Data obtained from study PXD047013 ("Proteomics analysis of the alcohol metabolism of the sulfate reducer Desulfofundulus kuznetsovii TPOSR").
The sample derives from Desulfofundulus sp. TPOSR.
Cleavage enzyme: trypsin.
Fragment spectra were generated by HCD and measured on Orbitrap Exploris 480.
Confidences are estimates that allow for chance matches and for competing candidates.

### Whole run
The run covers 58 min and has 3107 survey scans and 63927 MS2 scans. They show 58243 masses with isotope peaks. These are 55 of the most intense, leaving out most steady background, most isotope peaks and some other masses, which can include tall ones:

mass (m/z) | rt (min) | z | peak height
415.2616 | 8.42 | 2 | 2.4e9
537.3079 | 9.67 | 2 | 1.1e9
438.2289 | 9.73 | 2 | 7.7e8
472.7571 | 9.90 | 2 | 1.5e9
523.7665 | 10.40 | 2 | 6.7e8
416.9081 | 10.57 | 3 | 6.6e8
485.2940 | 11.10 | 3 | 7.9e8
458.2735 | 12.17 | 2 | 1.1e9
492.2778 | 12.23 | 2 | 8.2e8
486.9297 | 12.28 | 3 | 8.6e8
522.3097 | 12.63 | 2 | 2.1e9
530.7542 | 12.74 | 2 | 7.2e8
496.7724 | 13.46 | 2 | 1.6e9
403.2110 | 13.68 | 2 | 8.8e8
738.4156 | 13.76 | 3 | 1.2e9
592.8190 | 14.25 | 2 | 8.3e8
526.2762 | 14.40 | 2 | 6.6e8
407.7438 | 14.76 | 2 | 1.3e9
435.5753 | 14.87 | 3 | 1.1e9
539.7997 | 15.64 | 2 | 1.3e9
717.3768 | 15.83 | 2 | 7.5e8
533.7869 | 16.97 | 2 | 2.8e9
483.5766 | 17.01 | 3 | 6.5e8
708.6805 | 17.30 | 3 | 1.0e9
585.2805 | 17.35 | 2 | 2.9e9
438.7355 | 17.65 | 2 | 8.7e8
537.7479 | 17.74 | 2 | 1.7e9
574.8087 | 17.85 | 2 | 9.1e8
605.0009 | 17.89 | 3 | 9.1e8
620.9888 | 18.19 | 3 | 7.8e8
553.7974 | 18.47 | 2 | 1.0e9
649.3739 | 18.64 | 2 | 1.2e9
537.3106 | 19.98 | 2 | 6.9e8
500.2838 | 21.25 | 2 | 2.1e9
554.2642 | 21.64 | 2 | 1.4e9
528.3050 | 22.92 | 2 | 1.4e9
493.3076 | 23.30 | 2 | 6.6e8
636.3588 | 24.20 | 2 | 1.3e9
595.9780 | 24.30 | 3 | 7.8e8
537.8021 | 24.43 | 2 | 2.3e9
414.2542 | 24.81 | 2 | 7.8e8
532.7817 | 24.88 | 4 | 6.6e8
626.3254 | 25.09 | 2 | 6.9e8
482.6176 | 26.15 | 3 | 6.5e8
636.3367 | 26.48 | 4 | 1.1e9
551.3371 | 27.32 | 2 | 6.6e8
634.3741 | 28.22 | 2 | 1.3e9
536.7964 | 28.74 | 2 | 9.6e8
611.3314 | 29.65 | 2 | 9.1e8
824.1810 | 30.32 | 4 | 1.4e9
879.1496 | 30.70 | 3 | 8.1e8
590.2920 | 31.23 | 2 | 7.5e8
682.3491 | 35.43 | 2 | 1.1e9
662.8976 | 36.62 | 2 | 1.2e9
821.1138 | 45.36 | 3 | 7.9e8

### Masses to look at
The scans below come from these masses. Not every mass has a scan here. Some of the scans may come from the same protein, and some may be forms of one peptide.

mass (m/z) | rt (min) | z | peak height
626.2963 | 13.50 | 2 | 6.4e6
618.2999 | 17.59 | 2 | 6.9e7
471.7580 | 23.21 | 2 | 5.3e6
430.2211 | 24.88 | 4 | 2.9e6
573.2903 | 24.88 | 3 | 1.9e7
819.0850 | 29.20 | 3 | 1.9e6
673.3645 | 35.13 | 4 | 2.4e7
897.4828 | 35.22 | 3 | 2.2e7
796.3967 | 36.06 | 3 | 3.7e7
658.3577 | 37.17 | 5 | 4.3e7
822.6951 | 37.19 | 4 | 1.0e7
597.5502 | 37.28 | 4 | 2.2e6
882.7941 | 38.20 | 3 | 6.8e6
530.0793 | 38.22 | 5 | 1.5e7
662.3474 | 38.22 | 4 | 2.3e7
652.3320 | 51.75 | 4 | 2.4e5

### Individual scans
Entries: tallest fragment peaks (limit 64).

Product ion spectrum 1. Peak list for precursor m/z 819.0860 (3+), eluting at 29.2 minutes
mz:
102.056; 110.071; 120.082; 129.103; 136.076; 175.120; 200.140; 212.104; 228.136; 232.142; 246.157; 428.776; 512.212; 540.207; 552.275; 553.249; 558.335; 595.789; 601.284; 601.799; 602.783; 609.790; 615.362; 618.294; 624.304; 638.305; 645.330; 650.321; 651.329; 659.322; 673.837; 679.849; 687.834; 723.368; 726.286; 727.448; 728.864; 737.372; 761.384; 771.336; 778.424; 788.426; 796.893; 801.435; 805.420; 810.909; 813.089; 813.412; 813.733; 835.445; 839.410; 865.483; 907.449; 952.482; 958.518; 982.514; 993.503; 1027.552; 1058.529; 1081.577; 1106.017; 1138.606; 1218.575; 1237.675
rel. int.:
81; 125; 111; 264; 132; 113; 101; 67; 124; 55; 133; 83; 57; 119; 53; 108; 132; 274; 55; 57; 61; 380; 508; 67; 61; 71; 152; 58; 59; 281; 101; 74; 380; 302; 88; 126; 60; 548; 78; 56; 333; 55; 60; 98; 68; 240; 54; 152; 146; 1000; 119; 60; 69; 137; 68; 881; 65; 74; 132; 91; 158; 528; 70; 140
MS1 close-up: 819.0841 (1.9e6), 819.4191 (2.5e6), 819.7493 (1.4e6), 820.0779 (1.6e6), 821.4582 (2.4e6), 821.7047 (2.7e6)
Rank 1: DGETHWKHGGIVGVFGYGGGVIGR - 99%
Protein: Dissimilatory sulfite reductase alpha subunit (SAMN02745219_00872, A0A1M6D9M2, Desulfofundulus thermosubterraneus)
Fragment assignments: [(835.45, "y9"), (982.51, "y10"), (737.37, "b14++"), (1138.61, "y12"), (615.36, "y7"), (687.83, "b13++"), (609.79, "b11++"), (778.42, "y8"), (659.32, "b12++"), (810.91, "b15++"), (813.41, "p-NH3+++"), (1237.68, "y13"), (558.34, "y6"), (136.08, "imm(Y)"), (110.07, "imm(H)"), (228.14, "internal GGI"), (540.21, "b5"), (839.41, "b16++"), (175.12, "y1"), (120.08, "imm(F)"), (553.25, "b10++"), (801.44, "y17++"), (1081.58, "y11"), (726.29, "b6"), (102.06, "imm(E)"), (1218.58, "b11"), (958.52, "y19++"), (728.86, "b14-NH3++"), (865.48, "y18++"), (650.32, "b12-H2O++"), (512.21, "a5"), (601.28, "b11-NH3++"), (232.14, "y2"), (813.09, "p-H2O+++")]

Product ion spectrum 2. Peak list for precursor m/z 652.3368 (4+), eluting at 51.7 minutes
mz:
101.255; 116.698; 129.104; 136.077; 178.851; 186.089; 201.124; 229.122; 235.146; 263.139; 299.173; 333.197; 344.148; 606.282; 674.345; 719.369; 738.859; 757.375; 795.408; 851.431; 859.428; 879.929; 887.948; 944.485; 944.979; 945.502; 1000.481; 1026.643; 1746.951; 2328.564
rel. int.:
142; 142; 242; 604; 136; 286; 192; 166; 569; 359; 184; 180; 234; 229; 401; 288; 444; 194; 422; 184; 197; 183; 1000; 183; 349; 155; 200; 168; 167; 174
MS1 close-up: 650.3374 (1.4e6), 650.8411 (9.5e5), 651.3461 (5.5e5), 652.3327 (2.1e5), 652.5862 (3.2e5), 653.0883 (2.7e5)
Rank 1: YVVEDLLGQLELSFKDGETHWK - 99%
Protein: Dissimilatory sulfite reductase alpha subunit (SAMN02745219_00872, A0A1M6D9M2, Desulfofundulus thermosubterraneus)
Fragment assignments: [(887.95, "y15++"), (136.08, "imm(Y)"), (235.15, "a2"), (738.86, "y12++"), (795.41, "y13++"), (674.35, "y11++"), (263.14, "b2"), (944.98, "b17-H2O++"), (719.37, "b6"), (186.09, "internal GQ"), (129.10, "y1-H2O"), (344.15, "internal VED"), (606.28, "b5"), (1000.48, "y8"), (859.43, "y14++"), (757.38, "y6"), (201.12, "internal LS"), (299.17, "internal LGQ"), (944.49, "y16++"), (333.20, "y2"), (229.12, "internal VE"), (945.50, "b17-NH3++")]

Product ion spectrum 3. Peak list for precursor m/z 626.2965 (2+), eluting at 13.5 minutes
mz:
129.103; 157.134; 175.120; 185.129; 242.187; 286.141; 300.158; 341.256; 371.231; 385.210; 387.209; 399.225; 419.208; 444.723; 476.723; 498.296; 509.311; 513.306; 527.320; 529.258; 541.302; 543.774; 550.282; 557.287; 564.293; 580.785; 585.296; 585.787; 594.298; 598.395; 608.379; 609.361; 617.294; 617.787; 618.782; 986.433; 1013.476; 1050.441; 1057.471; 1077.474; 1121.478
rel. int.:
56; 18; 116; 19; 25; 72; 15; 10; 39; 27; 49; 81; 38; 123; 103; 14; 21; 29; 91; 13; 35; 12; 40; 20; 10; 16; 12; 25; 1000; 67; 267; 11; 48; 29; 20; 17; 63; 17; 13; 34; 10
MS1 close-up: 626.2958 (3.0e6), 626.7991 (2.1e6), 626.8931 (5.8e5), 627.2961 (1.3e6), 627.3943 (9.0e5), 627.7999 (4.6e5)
Rank 1: LADDRM[Oxidation]MIDR - 55%; LADDRMM[Oxidation]IDR - 45%
Too few site-determining ions to place the modification firmly.
Protein: Dissimilatory sulfite reductase alpha subunit (SAMN02745219_00872, A0A1M6D9M2, Desulfofundulus thermosubterraneus)
Fragment assignments under the best match: [(594.30, "p-CH4SO++"), (444.72, "y7-CH4SO++"), (175.12, "y1"), (476.72, "y7++"), (1013.48, "b9-CH4SO"), (387.21, "y6-CH4SO++"), (617.29, "p-H2O++"), (419.21, "y6++"), (1077.47, "b9"), (617.79, "p-NH3++"), (185.13, "b2"), (157.13, "a2"), (1050.44, "y8-NH3"), (300.16, "b3"), (1121.48, "y9-NH3")]

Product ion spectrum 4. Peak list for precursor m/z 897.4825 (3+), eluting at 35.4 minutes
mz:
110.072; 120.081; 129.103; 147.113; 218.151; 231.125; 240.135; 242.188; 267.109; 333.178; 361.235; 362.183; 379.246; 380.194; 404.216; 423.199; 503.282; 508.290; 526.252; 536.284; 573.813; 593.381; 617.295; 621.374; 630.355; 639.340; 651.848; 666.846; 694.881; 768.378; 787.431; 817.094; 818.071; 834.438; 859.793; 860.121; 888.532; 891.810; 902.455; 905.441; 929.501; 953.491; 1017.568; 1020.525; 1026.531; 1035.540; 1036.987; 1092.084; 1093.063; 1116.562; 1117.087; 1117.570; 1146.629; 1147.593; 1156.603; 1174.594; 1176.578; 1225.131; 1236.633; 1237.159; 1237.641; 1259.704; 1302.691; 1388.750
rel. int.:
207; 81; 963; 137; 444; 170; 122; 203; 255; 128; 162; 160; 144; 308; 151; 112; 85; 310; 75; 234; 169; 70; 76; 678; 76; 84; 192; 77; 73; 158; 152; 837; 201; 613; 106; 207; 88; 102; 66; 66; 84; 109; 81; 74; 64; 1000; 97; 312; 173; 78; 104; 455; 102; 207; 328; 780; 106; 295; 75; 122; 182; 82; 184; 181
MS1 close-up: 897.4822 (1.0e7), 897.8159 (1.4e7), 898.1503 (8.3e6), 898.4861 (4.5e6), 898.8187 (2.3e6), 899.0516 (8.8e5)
Rank 1: IKHEIPAVEELEKGPWPSFVADAK - 99%
Protein: Dissimilatory sulfite reductase alpha subunit (SAMN02745219_00872, A0A1M6D9M2, Desulfofundulus thermosubterraneus)
Fragment assignments: [(1035.54, "y19++"), (129.10, "y1-H2O"), (817.09, "y22+++"), (1174.59, "y11"), (621.37, "b5"), (834.44, "y8"), (1117.57, "y10"), (218.15, "y2"), (1156.60, "y21++"), (1092.08, "y20++"), (508.29, "b4"), (380.19, "internal HEI"), (1225.13, "y22++"), (267.11, "internal HE"), (1147.59, "y21-H2O++"), (110.07, "imm(H)"), (242.19, "b2"), (651.85, "y12++"), (1302.69, "y12"), (1388.75, "b12"), (573.81, "b10++"), (361.24, "b3-H2O"), (362.18, "internal HEI-H2O"), (787.43, "b14++"), (404.22, "y4"), (379.25, "b3"), (147.11, "y1"), (333.18, "y3"), (1237.16, "b22++"), (891.81, "p-NH3+++"), (1146.63, "b10"), (888.53, "b8"), (503.28, "y5"), (639.34, "internal PAVEEL"), (1259.70, "b11"), (1017.57, "b9"), (120.08, "imm(F)"), (617.30, "internal PSFVAD"), (630.36, "b11++"), (526.25, "internal PAVEE"), (1020.53, "y9"), (694.88, "b12++"), (593.38, "a5"), (1026.53, "y19-H2O++")]

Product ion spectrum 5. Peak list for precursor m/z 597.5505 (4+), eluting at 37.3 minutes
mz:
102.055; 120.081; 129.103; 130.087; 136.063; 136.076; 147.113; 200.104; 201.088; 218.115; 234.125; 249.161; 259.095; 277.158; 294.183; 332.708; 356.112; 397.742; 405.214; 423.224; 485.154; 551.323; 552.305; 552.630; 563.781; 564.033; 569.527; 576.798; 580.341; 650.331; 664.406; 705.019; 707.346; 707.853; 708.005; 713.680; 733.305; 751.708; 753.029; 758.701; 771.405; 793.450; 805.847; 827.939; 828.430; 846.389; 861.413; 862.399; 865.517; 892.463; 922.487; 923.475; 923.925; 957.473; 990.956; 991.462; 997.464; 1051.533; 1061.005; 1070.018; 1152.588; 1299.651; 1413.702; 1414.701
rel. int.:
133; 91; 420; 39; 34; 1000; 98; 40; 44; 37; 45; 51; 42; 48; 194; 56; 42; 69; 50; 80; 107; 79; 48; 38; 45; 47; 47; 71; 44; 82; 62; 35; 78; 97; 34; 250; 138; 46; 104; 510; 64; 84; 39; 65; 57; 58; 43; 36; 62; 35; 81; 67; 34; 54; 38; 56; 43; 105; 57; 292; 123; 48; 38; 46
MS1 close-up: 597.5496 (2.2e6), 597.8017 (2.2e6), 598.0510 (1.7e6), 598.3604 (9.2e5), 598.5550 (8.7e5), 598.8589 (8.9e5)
Rank 1: IYT[Dehydrated]DEELKNFTEEELKEFK - 35%; IYTD[Dehydrated]EELKNFTEEELKEFK - 30%; IYTDE[Dehydrated]ELKNFTEEELKEFK - 20%
Too few site-determining ions to place the modification firmly.
Protein: Dissimilatory sulfite reductase alpha subunit (SAMN02745219_00872, A0A1M6D9M2, Desulfofundulus thermosubterraneus)
Fragment assignments under the best match: [(136.08, "imm(Y)"), (758.70, "y18+++"), (129.10, "y1-H2O"), (294.18, "y2"), (733.31, "b6"), (102.06, "imm(E)"), (1152.59, "y9"), (1051.53, "y8"), (147.11, "y1"), (707.85, "y11++ iso1"), (120.08, "imm(F)"), (793.45, "y6"), (650.33, "y10++"), (922.49, "y7"), (423.22, "y3"), (551.32, "y4"), (707.35, "y11++"), (576.80, "y9++"), (827.94, "y13++"), (771.41, "y12++"), (664.41, "y5"), (846.39, "b7"), (332.71, "y5++"), (957.47, "b8-NH3"), (249.16, "a2"), (405.21, "y3-H2O"), (1299.65, "y10"), (552.31, "y13+++"), (277.16, "b2"), (1414.70, "y11 iso1"), (259.10, "internal EE"), (130.09, "y1-NH3"), (1413.70, "y11"), (862.40, "b14++"), (892.46, "y14++")]

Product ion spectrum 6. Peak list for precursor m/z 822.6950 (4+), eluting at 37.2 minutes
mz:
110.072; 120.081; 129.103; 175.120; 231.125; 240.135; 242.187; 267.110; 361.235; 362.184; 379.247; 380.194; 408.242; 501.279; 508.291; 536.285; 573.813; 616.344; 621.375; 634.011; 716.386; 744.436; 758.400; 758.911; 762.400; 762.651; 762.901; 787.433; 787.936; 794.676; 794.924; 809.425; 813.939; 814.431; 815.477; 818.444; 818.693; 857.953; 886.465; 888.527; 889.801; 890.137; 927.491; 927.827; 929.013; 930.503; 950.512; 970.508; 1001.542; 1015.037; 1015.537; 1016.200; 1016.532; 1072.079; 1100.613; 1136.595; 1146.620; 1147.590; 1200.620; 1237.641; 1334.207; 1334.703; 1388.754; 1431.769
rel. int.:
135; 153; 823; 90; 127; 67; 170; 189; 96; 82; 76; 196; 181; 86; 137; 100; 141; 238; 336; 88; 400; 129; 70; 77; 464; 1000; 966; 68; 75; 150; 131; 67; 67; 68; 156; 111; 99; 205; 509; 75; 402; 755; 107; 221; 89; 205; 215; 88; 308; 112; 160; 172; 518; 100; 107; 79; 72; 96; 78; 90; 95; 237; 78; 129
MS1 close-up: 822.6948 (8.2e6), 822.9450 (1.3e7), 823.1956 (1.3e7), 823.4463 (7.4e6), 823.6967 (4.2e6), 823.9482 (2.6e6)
Compared with scan 4, this peptide measures about 597.33 Da heavier. Recurring here: scan 4's b3, b4, b5, b8, b10, b10++, b12 and b14++. Shifted by that mass: scan 4's y1 to 744.44 (y6 here), y2 to 815.48 (y7 here), y3 to 930.50 (y8 here), y4 to 1001.54 (y9 here), y5 to 1100.61 (y10 here).
Rank 1: IKHEIPAVEELEKGPWPSFVADAKQEALR - 99%
Protein: Dissimilatory sulfite reductase alpha subunit (SAMN02745219_00872, A0A1M6D9M2, Desulfofundulus thermosubterraneus)
Fragment assignments: [(762.65, "y27++++ iso1"), (762.90, "y27++++ iso2"), (890.14, "y24+++ iso1"), (1016.53, "y27+++ iso1"), (886.47, "y16++"), (762.40, "y27++++"), (889.80, "y24+++"), (716.39, "y13++"), (621.38, "b5"), (1001.54, "y9"), (616.34, "y5"), (1334.70, "y12"), (927.83, "y25+++ iso1"), (950.51, "y17++"), (930.50, "y8"), (857.95, "y15++"), (380.19, "internal HEI"), (267.11, "internal HE"), (408.24, "y7++"), (1016.20, "y27+++"), (242.19, "b2"), (1015.54, "y18++ iso1"), (815.48, "y7"), (120.08, "imm(F)"), (573.81, "b10++"), (508.29, "b4"), (110.07, "imm(H)"), (1431.77, "y13"), (744.44, "y6"), (1015.04, "y18++"), (818.44, "p-NH3++++"), (927.49, "y25+++"), (1100.61, "y10"), (818.69, "p-NH3++++ iso1"), (361.24, "b3-H2O"), (1334.21, "y24++"), (175.12, "y1"), (634.01, "y17+++"), (970.51, "y26+++"), (501.28, "y9++"), (362.18, "internal HEI-H2O"), (1200.62, "y21++"), (1388.75, "b12"), (379.25, "b3"), (888.53, "b8"), (787.94, "b14++ iso1"), (1146.62, "b10"), (787.43, "b14++"), (809.43, "y14++")]

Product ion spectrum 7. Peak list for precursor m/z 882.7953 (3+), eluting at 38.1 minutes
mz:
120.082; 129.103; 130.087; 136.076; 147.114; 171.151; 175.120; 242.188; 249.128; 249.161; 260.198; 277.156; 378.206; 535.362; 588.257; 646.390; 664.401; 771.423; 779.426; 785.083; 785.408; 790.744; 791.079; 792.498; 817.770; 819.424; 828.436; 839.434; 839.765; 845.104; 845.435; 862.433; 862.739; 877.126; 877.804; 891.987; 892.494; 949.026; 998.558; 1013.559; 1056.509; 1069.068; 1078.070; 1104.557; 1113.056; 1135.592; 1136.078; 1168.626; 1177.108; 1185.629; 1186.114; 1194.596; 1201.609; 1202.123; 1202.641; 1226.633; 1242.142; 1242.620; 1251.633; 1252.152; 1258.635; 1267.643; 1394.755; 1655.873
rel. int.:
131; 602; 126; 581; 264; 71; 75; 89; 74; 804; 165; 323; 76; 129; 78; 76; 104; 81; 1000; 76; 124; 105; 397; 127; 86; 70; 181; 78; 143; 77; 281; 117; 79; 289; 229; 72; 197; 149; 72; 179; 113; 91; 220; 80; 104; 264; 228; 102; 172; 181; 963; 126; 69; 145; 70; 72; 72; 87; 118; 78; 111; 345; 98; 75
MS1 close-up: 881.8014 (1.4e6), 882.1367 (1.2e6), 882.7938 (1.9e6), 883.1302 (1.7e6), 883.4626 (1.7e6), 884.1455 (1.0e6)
Rank 1: IYTDEELKNFTEEELKEFKIK - 90%
Protein: Dissimilatory sulfite reductase alpha subunit (SAMN02745219_00872, A0A1M6D9M2, Desulfofundulus thermosubterraneus)
Fragment assignments: [(249.16, "a2"), (129.10, "y1-H2O"), (136.08, "imm(Y)"), (277.16, "b2"), (877.13, "p-NH3+++"), (147.11, "y1"), (1177.11, "y19-NH3++"), (260.20, "y2"), (120.08, "imm(F)"), (535.36, "y4"), (792.50, "y6"), (130.09, "y1-NH3"), (1056.51, "b17++"), (1258.64, "y20-NH3++"), (790.74, "y19+++"), (664.40, "y5"), (1069.07, "y17-NH3++"), (242.19, "y2-H2O"), (646.39, "y5-H2O"), (378.21, "b3"), (891.99, "y14++"), (819.42, "y13-NH3++")]

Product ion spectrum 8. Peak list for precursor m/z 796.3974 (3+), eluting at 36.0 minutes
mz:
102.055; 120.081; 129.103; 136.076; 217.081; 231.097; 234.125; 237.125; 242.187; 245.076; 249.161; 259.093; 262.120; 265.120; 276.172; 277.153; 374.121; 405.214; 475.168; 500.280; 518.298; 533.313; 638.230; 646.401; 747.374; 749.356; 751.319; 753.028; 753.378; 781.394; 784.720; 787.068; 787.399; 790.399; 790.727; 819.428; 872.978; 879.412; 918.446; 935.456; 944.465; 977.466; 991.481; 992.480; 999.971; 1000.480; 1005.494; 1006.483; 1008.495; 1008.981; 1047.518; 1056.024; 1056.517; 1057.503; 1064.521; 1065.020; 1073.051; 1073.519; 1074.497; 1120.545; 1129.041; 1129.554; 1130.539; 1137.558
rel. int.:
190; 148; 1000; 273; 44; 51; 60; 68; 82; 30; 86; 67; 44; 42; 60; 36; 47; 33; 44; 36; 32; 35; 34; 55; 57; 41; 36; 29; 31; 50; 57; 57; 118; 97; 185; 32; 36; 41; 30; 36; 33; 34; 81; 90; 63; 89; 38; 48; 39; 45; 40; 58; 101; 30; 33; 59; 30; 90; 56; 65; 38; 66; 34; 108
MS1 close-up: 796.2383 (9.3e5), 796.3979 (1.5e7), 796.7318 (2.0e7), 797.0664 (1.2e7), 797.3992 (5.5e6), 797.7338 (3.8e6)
Rank 1: no confident match

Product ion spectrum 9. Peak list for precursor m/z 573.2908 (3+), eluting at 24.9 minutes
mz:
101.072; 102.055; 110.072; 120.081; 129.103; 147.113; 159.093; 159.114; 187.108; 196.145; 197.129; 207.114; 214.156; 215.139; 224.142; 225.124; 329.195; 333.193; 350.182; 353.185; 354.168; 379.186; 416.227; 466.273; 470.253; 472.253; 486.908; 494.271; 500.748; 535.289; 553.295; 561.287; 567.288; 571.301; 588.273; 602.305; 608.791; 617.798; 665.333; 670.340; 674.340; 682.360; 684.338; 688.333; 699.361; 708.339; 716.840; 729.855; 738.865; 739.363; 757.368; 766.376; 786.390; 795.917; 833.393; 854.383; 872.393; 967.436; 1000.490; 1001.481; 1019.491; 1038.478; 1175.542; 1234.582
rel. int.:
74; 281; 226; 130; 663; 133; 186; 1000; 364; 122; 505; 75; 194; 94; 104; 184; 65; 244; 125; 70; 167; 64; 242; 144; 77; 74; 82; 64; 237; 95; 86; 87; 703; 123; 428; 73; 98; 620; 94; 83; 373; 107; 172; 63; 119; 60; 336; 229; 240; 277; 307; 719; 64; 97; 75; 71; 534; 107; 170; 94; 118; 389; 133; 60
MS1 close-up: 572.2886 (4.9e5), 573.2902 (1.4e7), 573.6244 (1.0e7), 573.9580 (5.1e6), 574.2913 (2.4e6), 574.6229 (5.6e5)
Against scan 2, the neutral mass is about 888.47 Da lighter. Shared peaks include that scan's y2, y6, y8, y11++ and y12++.
Rank 1: QLELSFKDGETHWK - 99%
Protein: Dissimilatory sulfite reductase alpha subunit (SAMN02745219_00872, A0A1M6D9M2, Desulfofundulus thermosubterraneus)
Fragment assignments: [(567.29, "p-H2O+++"), (129.10, "y1-H2O"), (617.80, "y10++"), (872.39, "y7"), (674.34, "y11++"), (757.37, "y6"), (102.06, "imm(E)"), (739.36, "y6-H2O"), (333.19, "y2"), (738.87, "y12++"), (500.75, "y8++"), (729.86, "y12-H2O++"), (110.07, "imm(H)"), (214.16, "a2"), (159.09, "imm(W)"), (225.12, "b2-NH3"), (684.34, "b12-H2O++"), (1000.49, "y8"), (354.17, "b3-NH3"), (466.27, "b4-H2O"), (147.11, "y1"), (120.08, "imm(F)"), (224.14, "b2-H2O"), (608.79, "y10-H2O++"), (665.33, "y11-H2O++"), (553.30, "b5-H2O"), (470.25, "y3"), (472.25, "b8-H2O++"), (101.07, "a1"), (854.38, "y7-H2O"), (353.19, "b3-H2O"), (379.19, "y6++"), (1234.58, "y10")]

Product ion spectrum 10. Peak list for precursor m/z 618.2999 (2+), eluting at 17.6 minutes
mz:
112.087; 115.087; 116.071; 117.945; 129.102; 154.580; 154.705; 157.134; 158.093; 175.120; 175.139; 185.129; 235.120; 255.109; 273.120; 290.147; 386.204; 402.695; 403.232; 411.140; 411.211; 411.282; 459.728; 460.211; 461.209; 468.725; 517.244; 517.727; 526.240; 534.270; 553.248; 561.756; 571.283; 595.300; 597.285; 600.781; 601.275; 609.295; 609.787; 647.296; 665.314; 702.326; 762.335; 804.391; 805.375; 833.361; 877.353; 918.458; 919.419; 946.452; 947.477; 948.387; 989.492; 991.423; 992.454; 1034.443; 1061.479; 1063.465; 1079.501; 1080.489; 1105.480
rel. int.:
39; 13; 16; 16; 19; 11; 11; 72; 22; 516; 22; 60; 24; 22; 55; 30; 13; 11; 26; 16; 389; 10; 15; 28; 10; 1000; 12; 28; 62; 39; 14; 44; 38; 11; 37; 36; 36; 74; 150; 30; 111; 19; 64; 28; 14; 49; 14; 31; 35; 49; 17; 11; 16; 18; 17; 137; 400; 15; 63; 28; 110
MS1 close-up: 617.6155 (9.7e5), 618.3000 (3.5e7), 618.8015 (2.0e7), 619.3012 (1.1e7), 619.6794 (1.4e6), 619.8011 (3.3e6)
Rank 1: LADDRMMIDR - 99%
Protein: Dissimilatory sulfite reductase alpha subunit (SAMN02745219_00872, A0A1M6D9M2, Desulfofundulus thermosubterraneus)
Fragment assignments: [(468.73, "y7++"), (175.12, "y1"), (1061.48, "b9"), (411.21, "y6++"), (609.79, "p-NH3++"), (1034.44, "y8-NH3"), (665.31, "y5"), (1105.48, "y9-NH3"), (609.30, "p-H2O++"), (157.13, "a2"), (526.24, "y8++"), (185.13, "b2"), (273.12, "y2-NH3"), (946.45, "b8"), (833.36, "b7"), (561.76, "y9++"), (112.09, "imm(R-NH3)"), (534.27, "y4"), (571.28, "b5"), (919.42, "y7-NH3"), (918.46, "a8"), (290.15, "y2"), (460.21, "y7-NH3++"), (804.39, "y6-NH3"), (517.73, "y8-NH3++"), (403.23, "y3"), (158.09, "y1-NH3"), (702.33, "b6"), (553.25, "y9-NH3++"), (805.38, "a7"), (386.20, "y3-NH3"), (517.24, "y4-NH3"), (402.70, "y6-NH3++")]

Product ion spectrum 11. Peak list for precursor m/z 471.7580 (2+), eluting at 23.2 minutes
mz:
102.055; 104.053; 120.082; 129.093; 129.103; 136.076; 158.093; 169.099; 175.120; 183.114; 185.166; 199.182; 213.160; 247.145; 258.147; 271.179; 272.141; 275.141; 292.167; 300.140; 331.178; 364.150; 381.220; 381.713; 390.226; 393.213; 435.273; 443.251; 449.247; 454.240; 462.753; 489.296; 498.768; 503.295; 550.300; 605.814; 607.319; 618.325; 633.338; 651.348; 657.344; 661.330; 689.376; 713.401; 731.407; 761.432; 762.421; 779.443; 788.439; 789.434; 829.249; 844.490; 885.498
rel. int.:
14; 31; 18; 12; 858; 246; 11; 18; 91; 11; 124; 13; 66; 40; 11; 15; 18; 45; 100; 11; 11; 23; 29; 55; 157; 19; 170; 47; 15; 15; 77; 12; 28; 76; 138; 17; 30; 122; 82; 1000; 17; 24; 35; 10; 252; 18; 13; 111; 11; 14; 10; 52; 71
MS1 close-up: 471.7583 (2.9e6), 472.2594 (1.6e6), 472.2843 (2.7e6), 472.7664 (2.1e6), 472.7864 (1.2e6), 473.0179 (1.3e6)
Rank 1: YKTDFLR - 99%
Protein: a variant or close relative of Dissimilatory sulfite reductase alpha subunit (SAMN02745219_00872, A0A1M6D9M2, Desulfofundulus thermosubterraneus)
Fragment assignments: [(651.35, "y5"), (136.08, "imm(Y)"), (435.27, "y3"), (390.23, "y6++"), (550.30, "y4"), (779.44, "y6"), (292.17, "b2"), (175.12, "y1"), (633.34, "y5-H2O"), (462.75, "p-H2O++"), (381.71, "y6-NH3++"), (275.14, "b2-NH3"), (381.22, "y6-H2O++"), (364.15, "internal TDF"), (393.21, "b3"), (761.43, "y6-H2O"), (120.08, "imm(F)"), (271.18, "y2-NH3"), (762.42, "y6-NH3"), (158.09, "y1-NH3")]

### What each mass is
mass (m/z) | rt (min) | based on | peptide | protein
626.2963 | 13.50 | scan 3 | LADDRM[Oxidation]MIDR (site uncertain) | Dissimilatory sulfite reductase alpha subunit (A0A1M6D9M2)
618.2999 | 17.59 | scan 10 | LADDRMMIDR | Dissimilatory sulfite reductase alpha subunit (A0A1M6D9M2)
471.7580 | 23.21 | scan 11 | YKTDFLR | a variant or close relative of Dissimilatory sulfite reductase alpha subunit (A0A1M6D9M2)
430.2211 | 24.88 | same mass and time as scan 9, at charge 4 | QLELSFKDGETHWK | Dissimilatory sulfite reductase alpha subunit (A0A1M6D9M2)
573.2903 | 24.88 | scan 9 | QLELSFKDGETHWK | Dissimilatory sulfite reductase alpha subunit (A0A1M6D9M2)
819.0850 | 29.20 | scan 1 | DGETHWKHGGIVGVFGYGGGVIGR | Dissimilatory sulfite reductase alpha subunit (A0A1M6D9M2)
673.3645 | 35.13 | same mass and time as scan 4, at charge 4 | IKHEIPAVEELEKGPWPSFVADAK | Dissimilatory sulfite reductase alpha subunit (A0A1M6D9M2)
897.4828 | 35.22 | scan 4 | IKHEIPAVEELEKGPWPSFVADAK | Dissimilatory sulfite reductase alpha subunit (A0A1M6D9M2)
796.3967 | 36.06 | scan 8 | no label | -
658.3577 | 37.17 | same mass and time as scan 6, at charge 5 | IKHEIPAVEELEKGPWPSFVADAKQEALR | Dissimilatory sulfite reductase alpha subunit (A0A1M6D9M2)
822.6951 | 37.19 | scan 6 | IKHEIPAVEELEKGPWPSFVADAKQEALR | Dissimilatory sulfite reductase alpha subunit (A0A1M6D9M2)
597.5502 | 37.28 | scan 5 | IYT[Dehydrated]DEELKNFTEEELKEFK (site uncertain) | Dissimilatory sulfite reductase alpha subunit (A0A1M6D9M2)
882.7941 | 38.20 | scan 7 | IYTDEELKNFTEEELKEFKIK | Dissimilatory sulfite reductase alpha subunit (A0A1M6D9M2)
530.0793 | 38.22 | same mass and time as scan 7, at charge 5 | IYTDEELKNFTEEELKEFKIK | Dissimilatory sulfite reductase alpha subunit (A0A1M6D9M2)
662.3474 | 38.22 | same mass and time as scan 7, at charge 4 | IYTDEELKNFTEEELKEFKIK | Dissimilatory sulfite reductase alpha subunit (A0A1M6D9M2)
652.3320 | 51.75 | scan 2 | YVVEDLLGQLELSFKDGETHWK | Dissimilatory sulfite reductase alpha subunit (A0A1M6D9M2)

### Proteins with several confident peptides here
- Scans 1, 2, 3, 4, 5, 6, 7, 9, 10 and 11: 9 peptides of Dissimilatory sulfite reductase alpha subunit (SAMN02745219_00872, A0A1M6D9M2, Desulfofundulus thermosubterraneus) or of its close relatives.